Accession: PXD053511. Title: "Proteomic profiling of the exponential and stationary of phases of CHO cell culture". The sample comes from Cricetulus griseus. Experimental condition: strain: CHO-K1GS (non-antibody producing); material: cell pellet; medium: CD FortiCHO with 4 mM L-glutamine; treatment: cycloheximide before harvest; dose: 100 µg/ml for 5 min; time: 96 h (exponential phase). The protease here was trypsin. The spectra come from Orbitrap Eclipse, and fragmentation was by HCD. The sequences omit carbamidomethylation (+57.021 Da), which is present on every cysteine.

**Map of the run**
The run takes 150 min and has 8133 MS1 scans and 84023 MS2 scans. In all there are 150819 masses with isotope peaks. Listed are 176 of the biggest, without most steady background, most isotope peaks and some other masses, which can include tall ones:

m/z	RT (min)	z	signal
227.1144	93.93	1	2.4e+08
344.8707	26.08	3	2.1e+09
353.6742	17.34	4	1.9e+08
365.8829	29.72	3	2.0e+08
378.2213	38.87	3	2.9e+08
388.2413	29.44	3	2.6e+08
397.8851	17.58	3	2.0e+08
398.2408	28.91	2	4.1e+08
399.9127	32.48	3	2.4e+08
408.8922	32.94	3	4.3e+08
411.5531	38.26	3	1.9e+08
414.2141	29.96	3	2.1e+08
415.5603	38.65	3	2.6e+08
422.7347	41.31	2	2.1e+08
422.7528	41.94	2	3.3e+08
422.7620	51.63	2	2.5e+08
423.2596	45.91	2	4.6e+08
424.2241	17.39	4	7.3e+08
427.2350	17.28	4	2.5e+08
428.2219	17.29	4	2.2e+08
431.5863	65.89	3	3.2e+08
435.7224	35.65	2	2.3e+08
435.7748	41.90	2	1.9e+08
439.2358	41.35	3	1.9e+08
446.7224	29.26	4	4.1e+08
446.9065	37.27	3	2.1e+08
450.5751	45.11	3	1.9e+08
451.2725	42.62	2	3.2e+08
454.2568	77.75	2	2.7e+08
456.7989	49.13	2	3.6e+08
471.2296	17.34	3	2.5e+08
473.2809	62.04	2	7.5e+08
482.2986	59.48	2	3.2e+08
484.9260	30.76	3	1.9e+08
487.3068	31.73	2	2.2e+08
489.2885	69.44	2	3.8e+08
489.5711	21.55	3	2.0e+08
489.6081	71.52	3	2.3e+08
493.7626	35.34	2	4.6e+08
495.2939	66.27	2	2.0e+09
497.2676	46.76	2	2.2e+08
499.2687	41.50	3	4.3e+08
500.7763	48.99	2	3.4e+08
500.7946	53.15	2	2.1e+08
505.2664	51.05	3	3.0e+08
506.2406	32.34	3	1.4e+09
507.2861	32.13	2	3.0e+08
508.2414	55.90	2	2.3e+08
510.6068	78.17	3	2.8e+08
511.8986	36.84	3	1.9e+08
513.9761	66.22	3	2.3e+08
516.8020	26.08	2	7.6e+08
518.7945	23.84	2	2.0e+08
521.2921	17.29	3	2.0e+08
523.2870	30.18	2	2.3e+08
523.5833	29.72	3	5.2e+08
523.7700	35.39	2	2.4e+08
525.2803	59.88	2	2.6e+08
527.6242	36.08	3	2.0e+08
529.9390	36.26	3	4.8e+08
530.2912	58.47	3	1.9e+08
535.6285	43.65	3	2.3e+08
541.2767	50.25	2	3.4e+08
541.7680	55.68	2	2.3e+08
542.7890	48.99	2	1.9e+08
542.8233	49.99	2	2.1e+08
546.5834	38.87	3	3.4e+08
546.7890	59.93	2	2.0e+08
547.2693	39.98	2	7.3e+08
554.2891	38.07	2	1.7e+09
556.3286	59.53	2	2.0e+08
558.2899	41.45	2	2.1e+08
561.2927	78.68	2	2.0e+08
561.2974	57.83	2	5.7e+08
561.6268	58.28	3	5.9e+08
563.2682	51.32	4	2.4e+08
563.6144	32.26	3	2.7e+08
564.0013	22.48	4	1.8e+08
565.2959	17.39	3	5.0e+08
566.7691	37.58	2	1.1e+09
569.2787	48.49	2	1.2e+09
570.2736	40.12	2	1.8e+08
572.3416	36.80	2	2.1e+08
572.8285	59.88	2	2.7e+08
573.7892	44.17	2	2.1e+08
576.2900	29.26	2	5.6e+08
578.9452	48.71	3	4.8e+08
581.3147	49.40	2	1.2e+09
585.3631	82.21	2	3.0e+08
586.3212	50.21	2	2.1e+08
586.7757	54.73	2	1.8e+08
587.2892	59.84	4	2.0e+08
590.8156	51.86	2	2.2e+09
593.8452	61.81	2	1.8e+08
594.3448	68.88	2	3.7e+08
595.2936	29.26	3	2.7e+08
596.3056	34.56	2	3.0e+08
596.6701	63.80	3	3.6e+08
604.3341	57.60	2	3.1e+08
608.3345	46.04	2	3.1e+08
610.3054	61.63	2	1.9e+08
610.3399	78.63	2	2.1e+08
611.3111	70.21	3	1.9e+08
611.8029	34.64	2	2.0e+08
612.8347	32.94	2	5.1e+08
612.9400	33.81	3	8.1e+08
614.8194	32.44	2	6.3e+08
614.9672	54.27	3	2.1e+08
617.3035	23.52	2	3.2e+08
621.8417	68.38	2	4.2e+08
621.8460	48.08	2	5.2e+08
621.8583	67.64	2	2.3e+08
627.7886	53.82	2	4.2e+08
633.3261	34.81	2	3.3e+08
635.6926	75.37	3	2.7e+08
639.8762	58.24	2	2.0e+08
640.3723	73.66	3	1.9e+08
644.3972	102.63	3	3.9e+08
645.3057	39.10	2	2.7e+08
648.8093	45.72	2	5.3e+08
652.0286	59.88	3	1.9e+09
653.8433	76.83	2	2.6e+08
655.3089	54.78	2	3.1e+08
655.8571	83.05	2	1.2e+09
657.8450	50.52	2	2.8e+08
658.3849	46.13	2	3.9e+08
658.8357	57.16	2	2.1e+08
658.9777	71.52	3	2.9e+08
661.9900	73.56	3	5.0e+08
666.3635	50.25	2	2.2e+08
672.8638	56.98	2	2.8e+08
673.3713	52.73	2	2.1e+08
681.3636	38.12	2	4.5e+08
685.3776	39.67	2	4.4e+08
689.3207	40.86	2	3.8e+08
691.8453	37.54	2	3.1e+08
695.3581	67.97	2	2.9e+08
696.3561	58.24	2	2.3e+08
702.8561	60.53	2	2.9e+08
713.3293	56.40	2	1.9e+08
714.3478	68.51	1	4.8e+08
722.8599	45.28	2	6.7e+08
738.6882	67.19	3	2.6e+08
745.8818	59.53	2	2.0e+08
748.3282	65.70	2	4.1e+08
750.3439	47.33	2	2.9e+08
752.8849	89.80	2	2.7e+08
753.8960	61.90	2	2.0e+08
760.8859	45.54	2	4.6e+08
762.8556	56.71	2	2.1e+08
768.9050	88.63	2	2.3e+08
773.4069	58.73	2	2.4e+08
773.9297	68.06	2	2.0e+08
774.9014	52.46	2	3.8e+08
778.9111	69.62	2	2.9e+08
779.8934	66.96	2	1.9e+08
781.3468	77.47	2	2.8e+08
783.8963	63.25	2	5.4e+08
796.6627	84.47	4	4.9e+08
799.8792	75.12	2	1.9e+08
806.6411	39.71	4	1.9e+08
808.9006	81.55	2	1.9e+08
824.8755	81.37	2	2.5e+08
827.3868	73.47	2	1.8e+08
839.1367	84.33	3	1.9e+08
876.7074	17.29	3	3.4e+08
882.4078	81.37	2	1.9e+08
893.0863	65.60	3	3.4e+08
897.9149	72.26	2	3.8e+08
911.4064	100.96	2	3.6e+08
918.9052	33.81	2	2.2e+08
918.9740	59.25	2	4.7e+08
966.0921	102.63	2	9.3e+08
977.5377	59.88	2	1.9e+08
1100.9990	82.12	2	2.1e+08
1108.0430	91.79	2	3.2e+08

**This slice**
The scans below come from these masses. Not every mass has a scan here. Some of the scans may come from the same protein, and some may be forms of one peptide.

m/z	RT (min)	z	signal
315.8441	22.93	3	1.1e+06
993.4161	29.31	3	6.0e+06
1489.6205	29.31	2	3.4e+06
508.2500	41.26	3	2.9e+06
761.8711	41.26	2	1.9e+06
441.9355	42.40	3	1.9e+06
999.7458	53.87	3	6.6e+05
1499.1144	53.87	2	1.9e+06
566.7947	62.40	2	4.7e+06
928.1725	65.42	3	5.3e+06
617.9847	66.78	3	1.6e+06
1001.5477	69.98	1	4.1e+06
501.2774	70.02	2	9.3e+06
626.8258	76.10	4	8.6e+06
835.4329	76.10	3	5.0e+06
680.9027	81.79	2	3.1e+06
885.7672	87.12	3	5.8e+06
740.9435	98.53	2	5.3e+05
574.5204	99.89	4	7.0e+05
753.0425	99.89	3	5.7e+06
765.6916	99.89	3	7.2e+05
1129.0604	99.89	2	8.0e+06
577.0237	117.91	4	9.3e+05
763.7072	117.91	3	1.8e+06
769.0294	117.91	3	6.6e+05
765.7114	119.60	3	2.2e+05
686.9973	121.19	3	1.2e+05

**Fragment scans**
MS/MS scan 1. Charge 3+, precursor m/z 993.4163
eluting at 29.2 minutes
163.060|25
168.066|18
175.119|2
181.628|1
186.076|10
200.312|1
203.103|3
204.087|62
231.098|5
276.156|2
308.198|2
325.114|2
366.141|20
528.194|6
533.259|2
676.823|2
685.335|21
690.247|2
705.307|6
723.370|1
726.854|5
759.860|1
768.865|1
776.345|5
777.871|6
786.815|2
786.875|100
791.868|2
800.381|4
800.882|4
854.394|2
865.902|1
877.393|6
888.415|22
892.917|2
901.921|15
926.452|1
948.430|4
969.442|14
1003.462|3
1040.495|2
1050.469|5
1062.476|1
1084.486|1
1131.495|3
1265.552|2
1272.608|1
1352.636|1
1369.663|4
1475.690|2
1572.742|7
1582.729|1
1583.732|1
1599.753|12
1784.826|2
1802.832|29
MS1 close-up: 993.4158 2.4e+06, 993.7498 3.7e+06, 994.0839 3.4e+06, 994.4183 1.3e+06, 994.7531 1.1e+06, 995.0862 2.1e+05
Proposed sequence: TEPPLN(+1378.48)ATAGDQEEK (0.90)
Peak labels: 204.087: HexNAc, 1802.832: Y1, 685.335: y(13)^2, 366.141: HexHexNAc, 168.066: HexNAc-2H2O, 901.921: Y1^2, 1599.753: Y0, 186.076: HexNAc-H2O, 877.393: y(8), 705.307: y(6), 528.194: Hex2HexNAc, 231.098: b(2), 1050.469: b(11)-NH3, 776.345: y(7), 800.882: Y0^2 iso1, 948.430: y(9), 800.381: Y0^2, 1369.663: y(13), 1003.462: Y2^2, 203.103: y(3)^2, 533.259: y(4), 308.198: int. PPL, 276.156: y(2), 676.823: y(13)-NH3^2, 1084.486: Y3^2, 1352.636: y(13)-NH3, 723.370: b(7), 1062.476: y(10), 1272.608: y(12)

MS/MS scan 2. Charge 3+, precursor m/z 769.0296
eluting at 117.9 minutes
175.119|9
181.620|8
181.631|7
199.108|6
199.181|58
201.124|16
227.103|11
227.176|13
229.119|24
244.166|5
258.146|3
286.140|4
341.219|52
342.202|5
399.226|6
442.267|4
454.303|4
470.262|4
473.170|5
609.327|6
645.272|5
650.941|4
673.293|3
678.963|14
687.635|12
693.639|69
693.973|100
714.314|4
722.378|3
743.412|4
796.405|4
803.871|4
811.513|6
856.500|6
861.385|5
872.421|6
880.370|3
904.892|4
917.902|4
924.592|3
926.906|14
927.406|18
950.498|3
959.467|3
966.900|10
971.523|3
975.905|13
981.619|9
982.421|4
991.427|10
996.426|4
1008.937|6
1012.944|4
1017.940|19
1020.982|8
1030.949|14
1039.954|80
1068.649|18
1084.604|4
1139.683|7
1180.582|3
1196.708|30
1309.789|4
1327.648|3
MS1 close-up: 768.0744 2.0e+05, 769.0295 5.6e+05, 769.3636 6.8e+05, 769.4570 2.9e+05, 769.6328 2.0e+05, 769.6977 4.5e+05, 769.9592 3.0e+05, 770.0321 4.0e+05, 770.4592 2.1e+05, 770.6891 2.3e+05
Proposed sequence: LIPEMDQIFTEVEMTTLEK and a calcium ion in place of two protons (+37.947 Da), position not fixed by the fragments (0.40)
Peak labels: 693.973: y(17)^3 iso1, 1039.954: y(17)^2, 693.639: y(17)^3, 199.181: a(2), 927.406: y(15)^2 iso1, 1030.949: y(17)-H2O^2, 926.906: y(15)^2, 227.176: b(2), 991.427: y(16)^2, 861.385: y(14)^2, 917.902: y(15)-H2O^2, 982.421: y(16)-H2O^2, 1327.648: y(11), 1180.582: y(10), 722.378: y(6), 258.146: y(2)-H2O

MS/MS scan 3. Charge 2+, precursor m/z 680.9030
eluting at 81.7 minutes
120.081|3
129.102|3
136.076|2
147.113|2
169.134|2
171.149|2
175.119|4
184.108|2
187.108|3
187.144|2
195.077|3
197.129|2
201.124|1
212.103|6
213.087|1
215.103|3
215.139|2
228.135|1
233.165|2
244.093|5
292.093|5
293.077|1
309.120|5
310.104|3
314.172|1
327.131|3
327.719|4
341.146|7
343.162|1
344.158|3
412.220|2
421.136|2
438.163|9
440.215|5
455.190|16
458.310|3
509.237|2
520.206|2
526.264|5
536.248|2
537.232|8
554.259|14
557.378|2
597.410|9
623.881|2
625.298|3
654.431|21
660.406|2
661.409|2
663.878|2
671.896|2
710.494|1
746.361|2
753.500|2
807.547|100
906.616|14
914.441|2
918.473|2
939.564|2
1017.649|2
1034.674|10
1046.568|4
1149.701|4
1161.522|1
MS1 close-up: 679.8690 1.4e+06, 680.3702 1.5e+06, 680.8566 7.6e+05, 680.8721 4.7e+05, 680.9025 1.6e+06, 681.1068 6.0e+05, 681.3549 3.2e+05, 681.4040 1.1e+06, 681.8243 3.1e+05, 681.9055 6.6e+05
Proposed sequence: NPDQVPIPIVLR (0.99)
Peak labels: 807.547: y(7), 455.190: b(4), 554.259: b(5), 906.616: y(8), 1034.674: y(9), 597.410: y(5), 438.163: b(4)-NH3, 537.232: b(5)-NH3, 341.146: int. PDQ, 212.103: b(2), 244.093: int. DQ, 526.264: a(5), 309.120: b(3)-H2O, 440.215: int. PDQV, 1149.701: y(10), 175.119: y(1), 310.104: b(3)-NH3, 327.131: b(3), 195.077: b(2)-NH3, 623.881: y(11)^2, 197.129: int. VP, 169.134: int. VP-CO, 184.108: a(2), 536.248: b(5)-H2O, 1017.649: y(9)-NH3, 671.896: precursor-H2O^2, 710.494: y(6), 213.087: int. PD, 228.135: int. QV, 343.162: int. DQV
Further peaks fit a co-eluting peptide: KTFSHELSDFGLESTTGEVPVVAIR (4+, m/z 680.61): 458.310: y(4), 557.378: y(5), 654.431: y(6), 753.500: y(7), 939.564: y(9)

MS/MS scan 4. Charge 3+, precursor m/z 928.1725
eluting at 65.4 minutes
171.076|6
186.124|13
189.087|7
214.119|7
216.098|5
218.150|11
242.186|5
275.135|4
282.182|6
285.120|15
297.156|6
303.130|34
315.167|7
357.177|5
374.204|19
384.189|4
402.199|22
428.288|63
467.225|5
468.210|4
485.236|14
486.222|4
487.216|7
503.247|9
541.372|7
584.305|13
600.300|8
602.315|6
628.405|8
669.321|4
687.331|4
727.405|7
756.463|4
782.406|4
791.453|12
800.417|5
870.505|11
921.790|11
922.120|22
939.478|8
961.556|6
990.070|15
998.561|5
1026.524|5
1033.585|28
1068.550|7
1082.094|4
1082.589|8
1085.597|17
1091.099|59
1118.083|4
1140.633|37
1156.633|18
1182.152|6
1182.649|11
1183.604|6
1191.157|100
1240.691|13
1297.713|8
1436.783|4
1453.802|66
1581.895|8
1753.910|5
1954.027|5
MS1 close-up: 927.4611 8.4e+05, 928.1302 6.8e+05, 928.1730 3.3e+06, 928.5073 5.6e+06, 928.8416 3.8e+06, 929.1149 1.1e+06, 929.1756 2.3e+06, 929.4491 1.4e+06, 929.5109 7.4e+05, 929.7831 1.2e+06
Proposed sequence: STNVTVDSGGGLLKPTVASQNQSLPIAK (0.99)
Peak labels: 1191.157: y(24)^2, 1453.802: y(14), 428.288: y(4), 1091.099: y(22)^2, 1140.633: y(23)^2, 303.130: b(3), 1033.585: y(21)^2, 402.199: b(4), 374.204: a(4), 1156.633: y(11), 1085.597: y(10), 990.070: y(20)^2, 285.120: b(3)-H2O, 485.236: b(5)-H2O, 584.305: b(6)-H2O, 186.124: int. NV-CO, 1240.691: y(25)^2, 791.453: y(15)^2, 1182.649: y(24)-NH3^2, 870.505: y(8), 218.150: y(2), 503.247: b(5), 1581.895: y(15), 628.405: y(6), 1082.589: y(22)-NH3^2, 1297.713: y(26)^2, 727.405: y(14)^2, 189.087: b(2), 214.119: int. NV, 315.167: int. TNV, 541.372: y(5), 171.076: b(2)-H2O, 1183.604: b(13)-H2O, 1182.152: y(24)-H2O^2, 961.556: y(19)^2, 282.182: int. PIA, 602.315: b(6), 297.156: int. TNV-H2O, 998.561: y(9), 242.186: int. LK, 216.098: int. TN, 275.135: a(3), 1436.783: y(14)-NH3, 1082.094: y(22)-H2O^2, 756.463: y(7), 486.222: b(5)-NH3, 384.189: b(4)-H2O

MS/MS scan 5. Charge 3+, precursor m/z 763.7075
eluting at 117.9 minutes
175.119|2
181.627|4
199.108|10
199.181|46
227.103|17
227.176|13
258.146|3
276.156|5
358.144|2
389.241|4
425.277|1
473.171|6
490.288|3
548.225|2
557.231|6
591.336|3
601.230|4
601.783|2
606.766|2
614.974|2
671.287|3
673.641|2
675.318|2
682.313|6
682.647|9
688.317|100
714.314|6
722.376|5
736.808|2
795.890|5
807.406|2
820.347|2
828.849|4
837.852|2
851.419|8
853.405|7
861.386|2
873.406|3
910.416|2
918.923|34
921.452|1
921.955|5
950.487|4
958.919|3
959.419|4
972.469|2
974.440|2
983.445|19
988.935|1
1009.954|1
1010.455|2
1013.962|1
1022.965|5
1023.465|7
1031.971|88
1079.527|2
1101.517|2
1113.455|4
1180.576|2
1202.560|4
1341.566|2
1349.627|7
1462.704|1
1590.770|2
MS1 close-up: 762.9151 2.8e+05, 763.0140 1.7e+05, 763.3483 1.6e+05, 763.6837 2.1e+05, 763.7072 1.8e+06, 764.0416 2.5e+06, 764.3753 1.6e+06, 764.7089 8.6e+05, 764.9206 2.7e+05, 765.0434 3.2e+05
Proposed sequence: LIPEMDQIFTEVEMTTLEK with a sodium ion in place of a proton (+21.982 Da) (unlocalised) (0.90)
Peak labels: 688.317: y(17)^3, 1031.971: y(17)^2, 199.181: a(2), 918.923: y(15)^2, 983.445: y(16)^2, 227.103: int. PE, 227.176: b(2), 199.108: int. PE-CO, 851.419: y(7), 1349.627: y(11), 853.405: y(14)^2, 1023.465: y(17)-NH3^2, 473.171: int. PEMD, 714.314: int. PEMDQI, 276.156: y(2), 722.376: y(6), 1022.965: y(17)-H2O^2, 795.890: y(13)^2, 950.487: y(8), 1202.560: y(10), 601.230: int. PEMDQ, 389.241: y(3), 591.336: y(5), 258.146: y(2)-H2O, 490.288: y(4), 974.440: y(16)-H2O^2, 358.144: int. PEM, 1101.517: y(9), 675.318: y(11)^2, 601.783: y(10)^2, 1590.770: y(13), 910.416: y(15)-NH3^2, 1462.704: y(12)

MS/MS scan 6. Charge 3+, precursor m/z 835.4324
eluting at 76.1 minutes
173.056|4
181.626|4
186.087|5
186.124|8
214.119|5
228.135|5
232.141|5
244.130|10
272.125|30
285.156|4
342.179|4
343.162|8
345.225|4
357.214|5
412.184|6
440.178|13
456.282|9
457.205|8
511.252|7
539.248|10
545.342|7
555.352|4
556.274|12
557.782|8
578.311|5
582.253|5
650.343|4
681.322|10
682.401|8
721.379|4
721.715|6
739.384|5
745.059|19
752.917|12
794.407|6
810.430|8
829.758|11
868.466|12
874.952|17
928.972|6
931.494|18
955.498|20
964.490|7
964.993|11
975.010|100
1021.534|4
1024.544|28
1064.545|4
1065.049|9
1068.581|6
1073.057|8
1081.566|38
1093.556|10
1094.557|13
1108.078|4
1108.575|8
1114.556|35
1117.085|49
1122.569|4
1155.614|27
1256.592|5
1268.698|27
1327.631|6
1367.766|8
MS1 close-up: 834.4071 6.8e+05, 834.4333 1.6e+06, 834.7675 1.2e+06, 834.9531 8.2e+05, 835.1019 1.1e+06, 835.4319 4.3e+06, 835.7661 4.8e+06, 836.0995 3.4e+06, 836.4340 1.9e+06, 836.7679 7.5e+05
Proposed sequence: DGVANVSIEDHVISLSGEHSIIGR (0.99)
Peak labels: 975.010: y(18)^2, 1117.085: y(21)^2, 1081.566: y(20)^2, 272.125: b(3), 1024.544: y(19)^2, 1268.698: y(12), 1155.614: y(11), 955.498: y(9), 745.059: y(21)^3, 931.494: y(17)^2, 874.952: y(16)^2, 440.178: b(5)-NH3, 556.274: b(6), 752.917: y(14)^2, 868.466: y(8), 829.758: precursor-NH3^3, 244.130: a(3), 539.248: b(6)-NH3, 343.162: b(4), 1108.575: y(21)-NH3^2, 810.430: y(15)^2, 186.124: int. NV-CO, 1367.766: y(13), 682.401: y(6), 1073.057: y(20)-NH3^2, 457.205: b(5), 545.342: y(5), 1068.581: y(10), 232.141: y(2), 578.311: y(11)^2, 186.087: int. AN, 228.135: int. GVA, 214.119: int. NV, 173.056: b(2), 345.225: y(3), 285.156: int. VAN, 1108.078: y(21)-H2O^2, 342.179: int. GVAN

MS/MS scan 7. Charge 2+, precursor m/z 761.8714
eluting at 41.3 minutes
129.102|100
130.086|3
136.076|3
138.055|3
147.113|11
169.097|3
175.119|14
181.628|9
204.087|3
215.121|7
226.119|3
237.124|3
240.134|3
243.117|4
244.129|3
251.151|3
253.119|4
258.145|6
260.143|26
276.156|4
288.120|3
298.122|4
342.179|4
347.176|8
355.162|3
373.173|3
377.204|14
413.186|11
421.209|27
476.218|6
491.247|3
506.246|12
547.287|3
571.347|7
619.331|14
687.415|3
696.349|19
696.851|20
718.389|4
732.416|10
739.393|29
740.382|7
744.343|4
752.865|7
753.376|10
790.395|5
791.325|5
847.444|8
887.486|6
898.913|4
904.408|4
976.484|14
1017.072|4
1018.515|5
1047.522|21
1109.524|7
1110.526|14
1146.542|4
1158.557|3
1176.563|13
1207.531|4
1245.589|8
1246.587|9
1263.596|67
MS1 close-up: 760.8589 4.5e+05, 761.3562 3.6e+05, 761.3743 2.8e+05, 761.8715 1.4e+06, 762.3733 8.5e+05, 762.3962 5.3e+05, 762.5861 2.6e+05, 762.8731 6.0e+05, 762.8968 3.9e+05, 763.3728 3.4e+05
Proposed sequence: MKSEAEDILETEK (0.99)
Peak labels: 129.102: y(1)-H2O, 1263.596: y(11), 260.143: b(2), 1047.522: y(9), 696.851: y(12)^2 iso1, 696.349: y(12)^2, 976.484: y(8), 377.204: y(3), 619.331: y(5), 1176.563: y(10), 506.246: y(4), 147.113: y(1), 732.416: y(6), 1246.587: y(11)-H2O iso1, 847.444: y(7), 347.176: b(3), 1245.589: y(11)-H2O, 752.865: precursor-H2O^2, 258.145: y(2)-H2O, 476.218: b(4), 791.325: b(7), 276.156: y(2), 243.117: b(2)-NH3, 904.408: b(8), 1146.542: b(10), 130.086: y(1)-NH3, 1158.557: y(10)-H2O, 288.120: int. SEA

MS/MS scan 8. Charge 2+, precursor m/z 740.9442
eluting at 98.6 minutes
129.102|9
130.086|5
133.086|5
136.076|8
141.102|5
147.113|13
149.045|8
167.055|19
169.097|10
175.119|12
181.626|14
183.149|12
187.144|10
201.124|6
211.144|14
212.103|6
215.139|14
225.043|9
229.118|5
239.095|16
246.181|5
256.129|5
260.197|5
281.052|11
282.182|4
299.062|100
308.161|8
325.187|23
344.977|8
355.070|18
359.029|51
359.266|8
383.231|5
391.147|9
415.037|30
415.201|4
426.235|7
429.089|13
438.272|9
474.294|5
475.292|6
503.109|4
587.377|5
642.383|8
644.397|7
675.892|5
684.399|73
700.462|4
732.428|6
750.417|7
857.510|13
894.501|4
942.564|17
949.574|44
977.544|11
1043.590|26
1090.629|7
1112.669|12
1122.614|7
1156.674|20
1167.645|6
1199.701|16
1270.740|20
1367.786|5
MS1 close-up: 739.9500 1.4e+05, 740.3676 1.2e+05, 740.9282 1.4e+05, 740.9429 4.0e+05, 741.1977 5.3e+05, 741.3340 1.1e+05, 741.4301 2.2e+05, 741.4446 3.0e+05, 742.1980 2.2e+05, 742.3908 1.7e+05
Proposed sequence: IPASGINQILDLVK (0.99)
Peak labels: 684.399: y(13)^2, 1270.740: y(12), 942.564: y(8), 1199.701: y(11), 211.144: b(2), 147.113: y(1), 1112.669: y(10), 183.149: a(2), 129.102: y(1)-H2O, 359.266: y(3), 1122.614: b(11), 426.235: b(5), 732.428: precursor-NH3^2, 675.892: y(13)-NH3^2, 130.086: y(1)-NH3, 256.129: int. PAS, 1367.786: y(13), 587.377: y(5), 246.181: y(2), 474.294: y(4), 700.462: y(6), 894.501: b(9), 282.182: b(3)
Further peaks fit a co-eluting peptide: NPILWNVADVVIK (2+, m/z 740.93): 212.103: b(2), 260.197: y(2), 325.187: b(3), 438.272: b(4), 644.397: y(6), 857.510: y(8), 1043.590: y(9), 1156.674: y(10)

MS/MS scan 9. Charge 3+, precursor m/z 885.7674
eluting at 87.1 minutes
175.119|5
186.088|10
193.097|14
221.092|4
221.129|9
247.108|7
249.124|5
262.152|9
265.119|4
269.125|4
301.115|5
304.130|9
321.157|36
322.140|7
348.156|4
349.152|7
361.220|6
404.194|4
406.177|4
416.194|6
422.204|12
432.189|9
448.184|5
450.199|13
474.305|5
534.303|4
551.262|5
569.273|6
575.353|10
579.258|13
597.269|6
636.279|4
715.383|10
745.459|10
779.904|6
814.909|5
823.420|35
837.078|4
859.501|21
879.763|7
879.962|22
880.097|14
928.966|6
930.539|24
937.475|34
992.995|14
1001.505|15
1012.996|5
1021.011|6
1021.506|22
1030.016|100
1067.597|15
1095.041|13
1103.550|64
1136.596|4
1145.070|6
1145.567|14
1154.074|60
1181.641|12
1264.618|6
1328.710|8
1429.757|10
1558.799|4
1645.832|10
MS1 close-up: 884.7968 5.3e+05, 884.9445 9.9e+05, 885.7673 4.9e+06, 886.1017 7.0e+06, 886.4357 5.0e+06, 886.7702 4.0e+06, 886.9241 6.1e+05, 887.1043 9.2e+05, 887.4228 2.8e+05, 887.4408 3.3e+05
Proposed sequence: GAGYTFGQDISETFNHANGLTLVSR (0.99)
Peak labels: 1030.016: y(19)^2, 1103.550: y(20)^2, 1154.074: y(21)^2, 321.157: a(4), 823.420: y(15)^2, 937.475: y(17)^2, 930.539: y(9), 879.962: y(16)^2, 1021.506: y(19)-NH3^2, 859.501: y(8), 1001.505: y(18)^2, 1067.597: y(10), 1145.567: y(21)-NH3^2, 992.995: y(18)-NH3^2, 193.097: int. GY-CO, 880.097: precursor-NH3^3, 450.199: b(5), 1095.041: y(20)-NH3^2, 579.258: b(6)-H2O, 422.204: a(5), 1181.641: y(11), 186.088: b(3), 1645.832: y(15), 745.459: y(7), 715.383: y(13)^2, 575.353: y(5), 1429.757: y(13), 221.129: int. TF-CO, 262.152: y(2), 432.189: b(5)-H2O, 304.130: int. GYT-H2O, 1328.710: y(12), 879.763: precursor-H2O^3, 322.140: int. GYT, 349.152: b(4), 247.108: int. YT-H2O, 928.966: y(17)-NH3^2, 1145.070: y(21)-H2O^2, 361.220: y(3), 597.269: b(6), 779.904: y(14)^2, 569.273: a(6), 1021.011: y(19)-H2O^2, 301.115: int. GQD, 249.124: int. TF, 175.119: y(1), 474.305: y(4), 448.184: int. FGQD, 814.909: y(15)-NH3^2, 636.279: b(7)-H2O, 265.119: int. YT, 221.092: int. GY, 1558.799: y(14), 534.303: y(10)^2

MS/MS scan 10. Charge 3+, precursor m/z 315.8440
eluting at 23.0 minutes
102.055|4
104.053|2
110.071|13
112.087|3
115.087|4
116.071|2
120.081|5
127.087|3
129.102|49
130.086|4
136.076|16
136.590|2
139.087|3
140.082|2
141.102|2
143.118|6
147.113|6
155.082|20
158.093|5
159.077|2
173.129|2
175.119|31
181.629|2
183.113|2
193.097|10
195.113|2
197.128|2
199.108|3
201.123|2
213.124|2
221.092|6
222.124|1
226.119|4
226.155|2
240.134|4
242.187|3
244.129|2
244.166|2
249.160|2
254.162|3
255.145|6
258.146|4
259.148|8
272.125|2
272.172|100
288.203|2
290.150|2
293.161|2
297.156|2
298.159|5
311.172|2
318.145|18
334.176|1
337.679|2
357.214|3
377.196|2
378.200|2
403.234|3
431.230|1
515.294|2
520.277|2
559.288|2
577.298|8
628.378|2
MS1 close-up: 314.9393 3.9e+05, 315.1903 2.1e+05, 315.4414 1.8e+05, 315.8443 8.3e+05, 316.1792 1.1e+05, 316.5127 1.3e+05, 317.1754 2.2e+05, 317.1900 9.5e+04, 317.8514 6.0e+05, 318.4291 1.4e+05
Proposed sequence: PGYLKDPR (0.95)
Peak labels: 272.172: y(2), 175.119: y(1), 155.082: b(2), 318.145: b(3), 136.076: immonium Y, 193.097: int. GY-CO, 255.145: y(2)-NH3, 221.092: int. GY, 158.093: y(1)-NH3, 357.214: int. LKD, 403.234: a(4), 112.087: immonium R-NH3, 127.087: a(2), 242.187: int. LK, 254.162: y(2)-H2O, 244.129: int. KD, 290.150: a(3), 628.378: y(5), 515.294: y(4), 136.590: y(2)^2, 337.679: b(6)^2, 520.277: int. YLKD, 334.176: int. GYL, 431.230: b(4)

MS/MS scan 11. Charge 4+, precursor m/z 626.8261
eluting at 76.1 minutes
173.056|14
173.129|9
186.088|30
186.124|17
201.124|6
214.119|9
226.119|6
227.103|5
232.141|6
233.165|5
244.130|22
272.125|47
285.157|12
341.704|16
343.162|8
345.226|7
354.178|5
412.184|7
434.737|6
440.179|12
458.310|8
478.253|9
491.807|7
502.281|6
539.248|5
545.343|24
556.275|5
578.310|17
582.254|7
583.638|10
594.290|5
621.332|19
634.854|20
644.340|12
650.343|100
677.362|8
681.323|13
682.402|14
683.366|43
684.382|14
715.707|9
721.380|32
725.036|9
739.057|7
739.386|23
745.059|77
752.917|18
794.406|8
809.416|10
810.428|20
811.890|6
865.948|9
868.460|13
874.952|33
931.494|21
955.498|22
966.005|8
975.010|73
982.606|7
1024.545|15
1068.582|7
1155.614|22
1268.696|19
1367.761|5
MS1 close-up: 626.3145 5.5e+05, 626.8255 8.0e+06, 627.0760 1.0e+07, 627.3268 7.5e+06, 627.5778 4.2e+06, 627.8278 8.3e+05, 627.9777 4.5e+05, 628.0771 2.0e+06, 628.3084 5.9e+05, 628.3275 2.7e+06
The same neutral mass as scan 6, in a different charge state and at about the same time. The peaks in common include scan 6's y(13), y(14)^2, y(15)^2, y(16)^2, y(17)^2, y(18)^2, y(19)^2 and y(21)^3.
Proposed sequence: DGVANVSIEDHVISLSGEHSIIGR (0.99)
Peak labels: 650.343: y(18)^3, 745.059: y(21)^3, 975.010: y(18)^2, 272.125: b(3), 683.366: y(19)^3, 874.952: y(16)^2, 721.380: y(20)^3, 186.088: int. AN, 545.343: y(5), 1155.614: y(11), 244.130: a(3), 955.498: y(9), 931.494: y(17)^2, 634.854: y(12)^2, 810.428: y(15)^2, 1268.696: y(12), 621.332: y(17)^3, 752.917: y(14)^2, 186.124: int. NV-CO, 578.310: y(11)^2, 341.704: y(6)^2, 1024.545: y(19)^2, 682.402: y(6), 173.056: b(2), 684.382: y(13)^2, 868.460: y(8), 285.157: int. VAN, 440.179: b(5)-NH3, 583.638: y(16)^3, 865.948: y(16)-H2O^2, 214.119: int. NV, 478.253: y(9)^2, 173.129: int. SI-CO, 343.162: b(4), 966.005: y(18)-H2O^2, 458.310: y(4), 345.226: y(3), 1068.582: y(10), 502.281: y(14)^3, 232.141: y(2), 201.124: int. SI, 434.737: y(8)^2, 556.275: b(6), 1367.761: y(13), 539.248: b(6)-NH3

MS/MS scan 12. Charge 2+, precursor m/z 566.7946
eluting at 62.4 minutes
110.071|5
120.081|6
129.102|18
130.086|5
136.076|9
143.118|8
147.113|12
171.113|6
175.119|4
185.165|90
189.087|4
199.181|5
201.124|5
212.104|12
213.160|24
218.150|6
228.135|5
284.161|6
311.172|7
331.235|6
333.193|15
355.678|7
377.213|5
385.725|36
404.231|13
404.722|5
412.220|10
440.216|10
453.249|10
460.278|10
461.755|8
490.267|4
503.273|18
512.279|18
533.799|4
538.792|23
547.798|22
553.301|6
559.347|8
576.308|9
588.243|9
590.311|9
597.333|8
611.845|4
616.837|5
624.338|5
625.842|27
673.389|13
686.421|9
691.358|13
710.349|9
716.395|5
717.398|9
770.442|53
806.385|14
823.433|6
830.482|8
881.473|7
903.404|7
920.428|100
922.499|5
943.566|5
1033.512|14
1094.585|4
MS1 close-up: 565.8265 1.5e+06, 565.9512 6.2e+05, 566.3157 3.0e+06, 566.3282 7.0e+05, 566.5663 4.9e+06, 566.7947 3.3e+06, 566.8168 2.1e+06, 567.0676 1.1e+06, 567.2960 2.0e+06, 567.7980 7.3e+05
Proposed sequence: VINDTWAWK (0.99)
Peak labels: 920.428: y(7), 185.165: a(2), 213.160: b(2), 129.102: y(1)-H2O, 333.193: y(2), 806.385: y(6), 1033.512: y(8), 691.358: y(5), 404.231: y(3), 147.113: y(1), 590.311: y(4), 903.404: y(7)-NH3, 130.086: y(1)-NH3

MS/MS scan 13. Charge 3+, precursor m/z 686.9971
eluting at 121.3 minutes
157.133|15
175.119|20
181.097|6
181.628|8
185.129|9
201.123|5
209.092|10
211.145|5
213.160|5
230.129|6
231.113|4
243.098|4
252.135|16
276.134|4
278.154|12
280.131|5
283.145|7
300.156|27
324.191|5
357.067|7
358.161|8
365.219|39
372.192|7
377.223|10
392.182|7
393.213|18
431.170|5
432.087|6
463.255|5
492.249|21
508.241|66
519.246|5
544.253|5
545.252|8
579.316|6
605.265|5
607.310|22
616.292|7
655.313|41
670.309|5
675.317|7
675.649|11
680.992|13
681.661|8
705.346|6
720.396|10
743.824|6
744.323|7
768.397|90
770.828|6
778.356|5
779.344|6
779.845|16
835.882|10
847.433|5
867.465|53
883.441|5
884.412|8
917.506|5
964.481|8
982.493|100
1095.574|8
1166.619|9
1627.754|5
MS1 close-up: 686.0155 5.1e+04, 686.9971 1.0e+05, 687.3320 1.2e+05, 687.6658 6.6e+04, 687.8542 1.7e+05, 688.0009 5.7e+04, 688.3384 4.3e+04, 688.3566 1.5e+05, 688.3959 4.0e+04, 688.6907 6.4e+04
Proposed sequence: no reliable match

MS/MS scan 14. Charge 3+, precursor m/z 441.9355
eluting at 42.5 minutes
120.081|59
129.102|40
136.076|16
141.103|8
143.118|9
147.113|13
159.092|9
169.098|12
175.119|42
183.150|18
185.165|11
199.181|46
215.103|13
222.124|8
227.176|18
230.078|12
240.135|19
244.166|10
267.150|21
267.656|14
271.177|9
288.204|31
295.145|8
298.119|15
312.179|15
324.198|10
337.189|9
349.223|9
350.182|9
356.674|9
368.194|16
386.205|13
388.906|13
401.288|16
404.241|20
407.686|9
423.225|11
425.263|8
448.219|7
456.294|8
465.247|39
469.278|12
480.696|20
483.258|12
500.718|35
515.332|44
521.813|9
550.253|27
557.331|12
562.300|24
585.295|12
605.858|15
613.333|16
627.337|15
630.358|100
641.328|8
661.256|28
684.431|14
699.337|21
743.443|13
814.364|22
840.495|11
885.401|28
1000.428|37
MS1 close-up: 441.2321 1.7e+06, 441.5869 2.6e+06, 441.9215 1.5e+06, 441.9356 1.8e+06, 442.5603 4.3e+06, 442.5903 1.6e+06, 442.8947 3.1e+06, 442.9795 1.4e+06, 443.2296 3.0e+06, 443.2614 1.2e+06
Proposed sequence: LPATEKPVLLS(+27.99)K (0.35)
Peak labels: 129.102: y(1)-H2O, 404.241: y(11)^3, 183.150: a(2), 605.858: y(11)^2, 684.431: y(6), 147.113: y(1), 557.331: y(10)^2, 521.813: y(9)^2

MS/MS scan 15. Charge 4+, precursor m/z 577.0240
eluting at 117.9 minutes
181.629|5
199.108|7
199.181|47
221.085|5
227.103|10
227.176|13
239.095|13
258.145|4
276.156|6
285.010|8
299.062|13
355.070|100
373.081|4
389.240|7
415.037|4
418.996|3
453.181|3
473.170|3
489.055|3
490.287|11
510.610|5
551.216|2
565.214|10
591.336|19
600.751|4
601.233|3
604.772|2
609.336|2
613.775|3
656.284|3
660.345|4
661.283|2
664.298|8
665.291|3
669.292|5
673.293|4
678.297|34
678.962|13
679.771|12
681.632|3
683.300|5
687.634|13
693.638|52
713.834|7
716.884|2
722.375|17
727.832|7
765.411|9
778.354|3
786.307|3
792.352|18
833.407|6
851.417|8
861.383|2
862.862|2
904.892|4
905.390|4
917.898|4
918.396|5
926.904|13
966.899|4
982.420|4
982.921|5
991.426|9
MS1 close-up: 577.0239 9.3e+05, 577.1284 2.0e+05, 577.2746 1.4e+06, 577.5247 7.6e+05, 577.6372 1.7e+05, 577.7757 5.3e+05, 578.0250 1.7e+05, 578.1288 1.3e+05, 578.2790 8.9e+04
Compared with scan 5, this peptide measures about 15.97 Da heavier. Recurring here: that scan's b(2), y(2), y(3), y(4), y(5), y(6) and y(7). Moved by the same mass, divided by the ion's charge: that scan's y(11)^2 to 683.300, y(14)^2 to 861.383, y(15)^2 to 926.904, y(16)^2 to 991.426.
Proposed sequence: LIPEMDQIFTEVEMTTLEK plus a calcium ion in place of two protons (+37.947 Da), site not determined (0.90)
Peak labels: 199.181: a(2), 591.336: y(5), 722.375: y(6), 227.176: b(2), 926.904: y(15)^2, 490.287: y(4), 991.426: y(16)^2, 851.417: y(7), 389.240: y(3), 833.407: y(7)-H2O, 276.156: y(2), 982.921: y(16)-NH3^2, 918.396: y(15)-NH3^2, 683.300: y(11)^2, 258.145: y(2)-H2O, 917.898: y(15)-H2O^2, 982.420: y(16)-H2O^2, 601.233: int. PEMDQ, 473.170: int. PEMD, 861.383: y(14)^2

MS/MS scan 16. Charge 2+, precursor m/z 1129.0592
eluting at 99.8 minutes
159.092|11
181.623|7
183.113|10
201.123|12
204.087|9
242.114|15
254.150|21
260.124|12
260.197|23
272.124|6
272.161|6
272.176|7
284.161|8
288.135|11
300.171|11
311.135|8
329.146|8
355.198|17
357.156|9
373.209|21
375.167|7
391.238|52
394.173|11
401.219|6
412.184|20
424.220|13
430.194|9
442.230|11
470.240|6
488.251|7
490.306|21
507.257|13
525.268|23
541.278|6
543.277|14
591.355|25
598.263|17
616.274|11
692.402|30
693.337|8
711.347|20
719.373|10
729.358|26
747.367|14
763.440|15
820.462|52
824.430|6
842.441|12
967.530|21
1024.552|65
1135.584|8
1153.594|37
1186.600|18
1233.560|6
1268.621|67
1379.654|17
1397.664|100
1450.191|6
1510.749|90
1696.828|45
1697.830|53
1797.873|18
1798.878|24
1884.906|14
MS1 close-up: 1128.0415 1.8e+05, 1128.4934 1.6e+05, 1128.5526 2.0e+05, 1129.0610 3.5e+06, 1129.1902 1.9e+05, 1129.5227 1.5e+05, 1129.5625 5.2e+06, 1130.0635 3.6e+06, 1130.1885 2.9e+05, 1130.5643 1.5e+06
Proposed sequence: LSATSTWLEDEGFGATTVMLK (0.99)
Peak labels: 1397.664: y(13), 1510.749: y(14), 1268.621: y(12), 1024.552: y(10), 1697.830: y(15) iso1, 391.238: y(3), 820.462: y(8), 1696.828: y(15), 1153.594: y(11), 692.402: y(6), 729.358: b(7)-H2O, 591.355: y(5), 1798.878: y(16) iso1, 260.197: y(2), 490.306: y(4), 373.209: b(4), 254.150: b(3)-H2O, 967.530: y(9), 1797.873: y(16), 1379.654: y(13)-H2O, 355.198: b(4)-H2O, 242.114: int. SAT-H2O, 763.440: y(7), 1884.906: y(17), 543.277: b(6)-H2O, 747.367: b(7), 260.124: int. SAT, 201.123: b(2), 842.441: b(8)-H2O, 288.135: int. TW, 442.230: b(5)-H2O, 159.092: immonium W, 300.171: int. WL, 183.113: b(2)-H2O, 719.373: a(7), 357.156: int. STW-H2O, 1135.584: y(11)-H2O, 488.251: int. STWL, 375.167: int. STW, 272.176: int. WL-CO, 1233.560: b(11), 401.219: int. TWL, 272.161: b(3)

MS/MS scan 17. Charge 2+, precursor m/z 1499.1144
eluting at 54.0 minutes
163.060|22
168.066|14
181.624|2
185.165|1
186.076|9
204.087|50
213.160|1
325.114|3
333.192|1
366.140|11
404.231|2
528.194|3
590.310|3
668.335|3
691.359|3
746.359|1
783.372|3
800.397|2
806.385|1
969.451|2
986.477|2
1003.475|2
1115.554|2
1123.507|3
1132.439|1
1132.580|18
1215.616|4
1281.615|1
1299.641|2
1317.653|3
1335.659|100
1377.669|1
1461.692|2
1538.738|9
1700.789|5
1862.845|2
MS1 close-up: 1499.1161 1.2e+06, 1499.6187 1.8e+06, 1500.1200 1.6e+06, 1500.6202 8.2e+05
Proposed sequence: VIN(+1864.63)DTWAWK (0.90)
Peak labels: 1335.659: Y1, 204.087: HexNAc, 1132.580: Y0, 168.066: HexNAc-2H2O, 366.140: HexHexNAc, 1538.738: Y2, 186.076: HexNAc-H2O, 1700.789: Y3, 691.359: y(5), 783.372: b(7)-NH3, 668.335: Y1^2, 590.310: y(4), 528.194: Hex2HexNAc, 404.231: y(3), 1862.845: Y4, 800.397: b(7), 986.477: b(8), 969.451: b(8)-NH3, 806.385: y(6), 185.165: a(2), 213.160: b(2), 333.192: y(2)

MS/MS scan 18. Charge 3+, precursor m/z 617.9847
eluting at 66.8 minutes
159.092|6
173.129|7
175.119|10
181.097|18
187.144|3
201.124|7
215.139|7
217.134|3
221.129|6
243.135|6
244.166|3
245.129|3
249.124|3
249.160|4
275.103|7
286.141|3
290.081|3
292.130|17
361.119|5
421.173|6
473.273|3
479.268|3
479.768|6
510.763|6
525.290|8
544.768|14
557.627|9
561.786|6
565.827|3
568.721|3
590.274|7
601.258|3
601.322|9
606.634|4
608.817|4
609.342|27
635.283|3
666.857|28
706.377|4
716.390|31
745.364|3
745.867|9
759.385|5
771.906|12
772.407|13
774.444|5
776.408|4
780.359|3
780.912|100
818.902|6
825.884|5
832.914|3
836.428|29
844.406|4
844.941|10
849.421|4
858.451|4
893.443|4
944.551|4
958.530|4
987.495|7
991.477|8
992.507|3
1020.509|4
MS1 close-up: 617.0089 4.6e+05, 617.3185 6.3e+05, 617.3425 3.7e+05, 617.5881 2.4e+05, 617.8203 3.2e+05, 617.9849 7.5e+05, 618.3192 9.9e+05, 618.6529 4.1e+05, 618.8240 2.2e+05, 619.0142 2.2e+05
Proposed sequence: YQEVDSFTNLIPNRR (0.99)
Peak labels: 780.912: y(13)^2, 716.390: y(12)^2, 836.428: y(14)-NH3^2, 666.857: y(11)^2, 609.342: y(10)^2, 292.130: b(2), 772.407: y(13)-H2O^2 iso1, 771.906: y(13)-H2O^2, 844.941: y(14)^2, 175.119: y(1), 525.290: y(4)-NH3, 275.103: b(2)-NH3, 421.173: b(3), 221.129: int. FT-CO, 565.827: y(9)^2, 249.124: int. FT

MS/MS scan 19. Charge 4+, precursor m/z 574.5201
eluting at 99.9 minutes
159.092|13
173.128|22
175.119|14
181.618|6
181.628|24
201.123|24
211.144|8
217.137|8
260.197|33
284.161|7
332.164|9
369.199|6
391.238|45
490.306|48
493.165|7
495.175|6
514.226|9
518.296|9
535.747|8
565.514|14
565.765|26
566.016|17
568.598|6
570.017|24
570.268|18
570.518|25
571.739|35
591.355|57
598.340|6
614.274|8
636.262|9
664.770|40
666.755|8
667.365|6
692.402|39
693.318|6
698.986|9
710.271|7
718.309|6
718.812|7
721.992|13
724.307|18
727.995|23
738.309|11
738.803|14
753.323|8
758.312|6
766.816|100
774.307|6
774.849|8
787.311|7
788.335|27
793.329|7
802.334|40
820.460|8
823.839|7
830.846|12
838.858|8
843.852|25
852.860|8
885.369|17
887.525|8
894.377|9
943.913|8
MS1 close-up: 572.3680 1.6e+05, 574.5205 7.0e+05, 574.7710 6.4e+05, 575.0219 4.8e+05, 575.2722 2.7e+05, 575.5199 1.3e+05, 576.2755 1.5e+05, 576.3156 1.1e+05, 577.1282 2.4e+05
Proposed sequence: LSATSTWLEDEGFGATTVMLK with a calcium ion in place of two protons (+37.947 Da); the site is not settled (0.40)
Peak labels: 591.355: y(5), 490.306: y(4), 391.238: y(3), 692.402: y(6), 260.197: y(2), 570.518: precursor-NH3^4 iso1, 570.017: precursor-H2O^4, 201.123: b(2), 173.128: a(2), 570.268: precursor-NH3^4, 159.092: immonium W, 332.164: int. TVM, 774.849: y(14)^2, 820.460: y(8), 718.812: y(13)^2 iso1, 718.309: y(13)^2

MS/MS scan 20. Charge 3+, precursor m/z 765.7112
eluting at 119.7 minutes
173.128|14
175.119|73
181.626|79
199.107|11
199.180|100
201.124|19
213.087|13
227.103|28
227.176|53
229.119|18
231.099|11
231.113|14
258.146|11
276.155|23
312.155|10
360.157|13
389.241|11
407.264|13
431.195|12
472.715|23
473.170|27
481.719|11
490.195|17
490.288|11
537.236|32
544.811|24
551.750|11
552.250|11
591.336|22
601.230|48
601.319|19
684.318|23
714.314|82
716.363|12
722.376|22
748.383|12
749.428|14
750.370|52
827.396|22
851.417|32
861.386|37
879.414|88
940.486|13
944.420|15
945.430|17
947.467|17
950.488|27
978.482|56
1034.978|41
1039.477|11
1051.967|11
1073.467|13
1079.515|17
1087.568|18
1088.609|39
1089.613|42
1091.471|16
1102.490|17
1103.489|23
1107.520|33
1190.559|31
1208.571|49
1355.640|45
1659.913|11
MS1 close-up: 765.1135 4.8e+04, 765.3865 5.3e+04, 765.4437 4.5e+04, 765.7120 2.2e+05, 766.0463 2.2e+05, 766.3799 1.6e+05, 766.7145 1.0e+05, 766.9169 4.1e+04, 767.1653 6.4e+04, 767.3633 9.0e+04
Relative to scan 5, the neutral mass is about 6.01 Da heavier. Recurring here: that scan's b(2), y(2), y(3) and y(4). Shifted by that mass, divided by the ion's charge: scan 5's y(9) to 1107.520, y(10) to 1208.571, y(11) to 1355.640, y(17)^2 to 1034.978.
Proposed sequence: LIPEMDQIFTEVEMT(+27.99)TLEK (0.55); LIPEMDQIFT(+27.99)EVEMTTLEK (0.10); LIPEMDQIFTEVEMTT(+27.99)LEK (0.05)
The fragments leave the site open.
Peak labels (best match): 199.180: a(2), 879.414: y(7), 714.314: int. PEMDQI, 978.482: y(8), 227.176: b(2), 750.370: y(6), 1208.571: y(10), 601.230: int. PEMDQ, 1355.640: y(11), 1034.978: y(17)^2, 1107.520: y(9), 1190.559: y(10)-H2O, 227.103: int. PE, 473.170: int. PEMD, 276.155: y(2), 827.396: b(7), 601.319: y(5)-H2O, 201.124: int. EV-CO, 229.119: int. EV, 360.157: int. VEM, 940.486: b(8), 213.087: int. TE-H2O, 199.107: int. PE-CO, 258.146: y(2)-H2O, 231.099: int. TE, 490.288: y(4), 389.241: y(3)

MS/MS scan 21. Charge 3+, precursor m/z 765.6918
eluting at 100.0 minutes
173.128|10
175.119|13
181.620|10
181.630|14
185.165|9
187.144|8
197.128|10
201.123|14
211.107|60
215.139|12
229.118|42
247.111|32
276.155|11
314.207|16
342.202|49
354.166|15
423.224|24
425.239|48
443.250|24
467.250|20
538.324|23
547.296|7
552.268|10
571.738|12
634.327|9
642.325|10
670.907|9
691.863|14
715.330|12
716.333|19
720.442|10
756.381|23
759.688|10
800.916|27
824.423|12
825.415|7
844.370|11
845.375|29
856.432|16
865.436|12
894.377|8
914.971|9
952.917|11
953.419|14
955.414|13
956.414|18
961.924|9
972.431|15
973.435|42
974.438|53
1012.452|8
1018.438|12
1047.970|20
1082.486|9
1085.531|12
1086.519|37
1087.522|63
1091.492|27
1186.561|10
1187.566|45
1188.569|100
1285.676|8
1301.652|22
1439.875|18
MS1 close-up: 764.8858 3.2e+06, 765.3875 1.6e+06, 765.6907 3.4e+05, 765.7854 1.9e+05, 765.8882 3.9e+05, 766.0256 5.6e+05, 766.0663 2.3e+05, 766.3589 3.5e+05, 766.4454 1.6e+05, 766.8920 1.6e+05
Proposed sequence: LSATSTWLEDEGFGATTVMLK and a calcium ion in place of two protons (+37.947 Da), position not fixed by the fragments (0.30)
Peak labels: 1091.492: y(20)^2, 1047.970: y(19)^2, 201.123: b(2), 953.419: y(17)-NH3^2, 952.917: y(17)-H2O^2, 173.128: a(2), 759.688: precursor-H2O^3, 961.924: y(17)^2, 1082.486: y(20)-H2O^2, 1012.452: y(18)^2

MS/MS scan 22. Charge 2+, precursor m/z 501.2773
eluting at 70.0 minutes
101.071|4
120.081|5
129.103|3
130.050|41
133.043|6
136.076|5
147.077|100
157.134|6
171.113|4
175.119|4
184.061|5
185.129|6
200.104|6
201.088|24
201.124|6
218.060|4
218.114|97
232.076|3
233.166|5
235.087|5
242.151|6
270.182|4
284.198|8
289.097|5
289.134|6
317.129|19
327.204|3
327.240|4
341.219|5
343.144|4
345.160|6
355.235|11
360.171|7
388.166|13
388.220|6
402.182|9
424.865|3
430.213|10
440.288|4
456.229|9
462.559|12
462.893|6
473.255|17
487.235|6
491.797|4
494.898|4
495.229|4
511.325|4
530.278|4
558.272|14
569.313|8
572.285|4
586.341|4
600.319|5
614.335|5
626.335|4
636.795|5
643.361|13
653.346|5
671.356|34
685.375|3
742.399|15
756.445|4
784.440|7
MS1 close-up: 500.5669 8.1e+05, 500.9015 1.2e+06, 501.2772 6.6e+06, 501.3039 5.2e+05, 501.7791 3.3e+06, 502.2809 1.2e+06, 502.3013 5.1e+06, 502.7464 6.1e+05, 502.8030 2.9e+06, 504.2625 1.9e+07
Proposed sequence: LACGVIGIAQ (0.99)
Peak labels: 147.077: y(1), 218.114: y(2), 130.050: y(1)-NH3, 671.356: b(7), 201.088: y(2)-NH3, 317.129: int. CGV, 388.166: int. ACGV, 643.361: a(7), 355.235: int. IGIA, 430.213: int. CGVI, 402.182: b(4), 284.198: int. IGI, 784.440: b(8), 345.160: b(3), 157.134: a(2), 388.220: y(4), 185.129: b(2), 200.104: y(2)-H2O, 133.043: immonium C(cam), 242.151: int. GIA, 653.346: b(7)-H2O, 614.335: b(6), 289.097: int. ACG, 756.445: a(8), 171.113: int. IG, 586.341: a(6), 270.182: int. GVI, 218.060: int. CG, 101.071: immonium Q, 232.076: int. AC, 327.204: int. GVIG

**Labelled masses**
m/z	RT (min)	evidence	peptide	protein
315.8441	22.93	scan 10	PGYLKDPR	Ythdc1
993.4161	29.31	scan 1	TEPPLN(+1378.48)ATAGDQEEK	HYOU1
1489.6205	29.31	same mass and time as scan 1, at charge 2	TEPPLN(+1378.48)ATAGDQEEK	HYOU1
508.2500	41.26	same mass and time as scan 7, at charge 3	MKSEAEDILETEK	Putative transmembrane protein C9orf46 like protein (A0A061IAA8)
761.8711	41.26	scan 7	MKSEAEDILETEK	Putative transmembrane protein C9orf46 like protein (A0A061IAA8)
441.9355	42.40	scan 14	LPATEKPVLLS(+27.99)K (only a guess)	HYOU1, if the peptide is right
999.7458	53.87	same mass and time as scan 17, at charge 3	VIN(+1864.63)DTWAWK	HYOU1
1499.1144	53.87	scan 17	VIN(+1864.63)DTWAWK	HYOU1
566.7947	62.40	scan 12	VINDTWAWK	HYOU1
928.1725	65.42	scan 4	STNVTVDSGGGLLKPTVASQNQSLPIAK	Phosphatidylinositol-binding clathrin assembly protein (A0A061I9Y3)
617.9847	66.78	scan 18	YQEVDSFTNLIPNRR	Ythdc1
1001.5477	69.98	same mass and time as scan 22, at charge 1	LACGVIGIAQ	Sod1
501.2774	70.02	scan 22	LACGVIGIAQ	Sod1
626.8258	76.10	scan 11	DGVANVSIEDHVISLSGEHSIIGR	Sod1
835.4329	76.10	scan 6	DGVANVSIEDHVISLSGEHSIIGR	Sod1
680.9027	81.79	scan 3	NPDQVPIPIVLR	Arhgap1
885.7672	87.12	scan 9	GAGYTFGQDISETFNHANGLTLVSR	Ppp2ca
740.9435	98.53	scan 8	IPASGINQILDLVK	DNA primase large subunit (G3HZP7)
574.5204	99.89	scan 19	LSATSTWLEDEGFGATTVMLK, carrying a calcium ion in place of two protons (+37.947 Da) at an undetermined site (only a guess)	HYOU1, if the peptide is right
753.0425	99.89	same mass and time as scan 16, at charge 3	LSATSTWLEDEGFGATTVMLK	HYOU1
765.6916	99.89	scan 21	LSATSTWLEDEGFGATTVMLK + a calcium ion in place of two protons (+37.947 Da) (site open) (only a guess)	HYOU1, if the peptide is right
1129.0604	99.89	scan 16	LSATSTWLEDEGFGATTVMLK	HYOU1
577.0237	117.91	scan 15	LIPEMDQIFTEVEMTTLEK plus a calcium ion in place of two protons (+37.947 Da), site not determined	HYOU1
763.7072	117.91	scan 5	LIPEMDQIFTEVEMTTLEK, carrying a sodium ion in place of a proton (+21.982 Da) at an undetermined site	HYOU1
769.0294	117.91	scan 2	LIPEMDQIFTEVEMTTLEK with a calcium ion in place of two protons (+37.947 Da) (unlocalised) (only a guess)	HYOU1, if the peptide is right
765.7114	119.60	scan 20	LIPEMDQIFTEVEMT(+27.99)TLEK (uncertain)	HYOU1, if the peptide is right
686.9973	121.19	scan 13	unlabelled	-

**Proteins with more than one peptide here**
- Scans 1, 5, 12, 15, 16 and 17: 4 peptides of Hypoxia up-regulated protein 1 (HYOU1, Q60432). These scans cover residues 775-795, 841-868 and 926-940 of its 999 residues. Scans 2, 14, 19, 20 and 21 may belong here too.
- Scans 6, 11 and 22: 2 peptides of Superoxide dismutase [Cu-Zn] (Sod1, A0A8C2MAH9). These scans cover residues 93-116 and 145-154 of its 154 residues.
- Scans 10 and 18: 2 peptides of YTH domain-containing family protein (Ythdc1, A0A8C2LB14). These scans cover residues 561-583 of its 733 residues.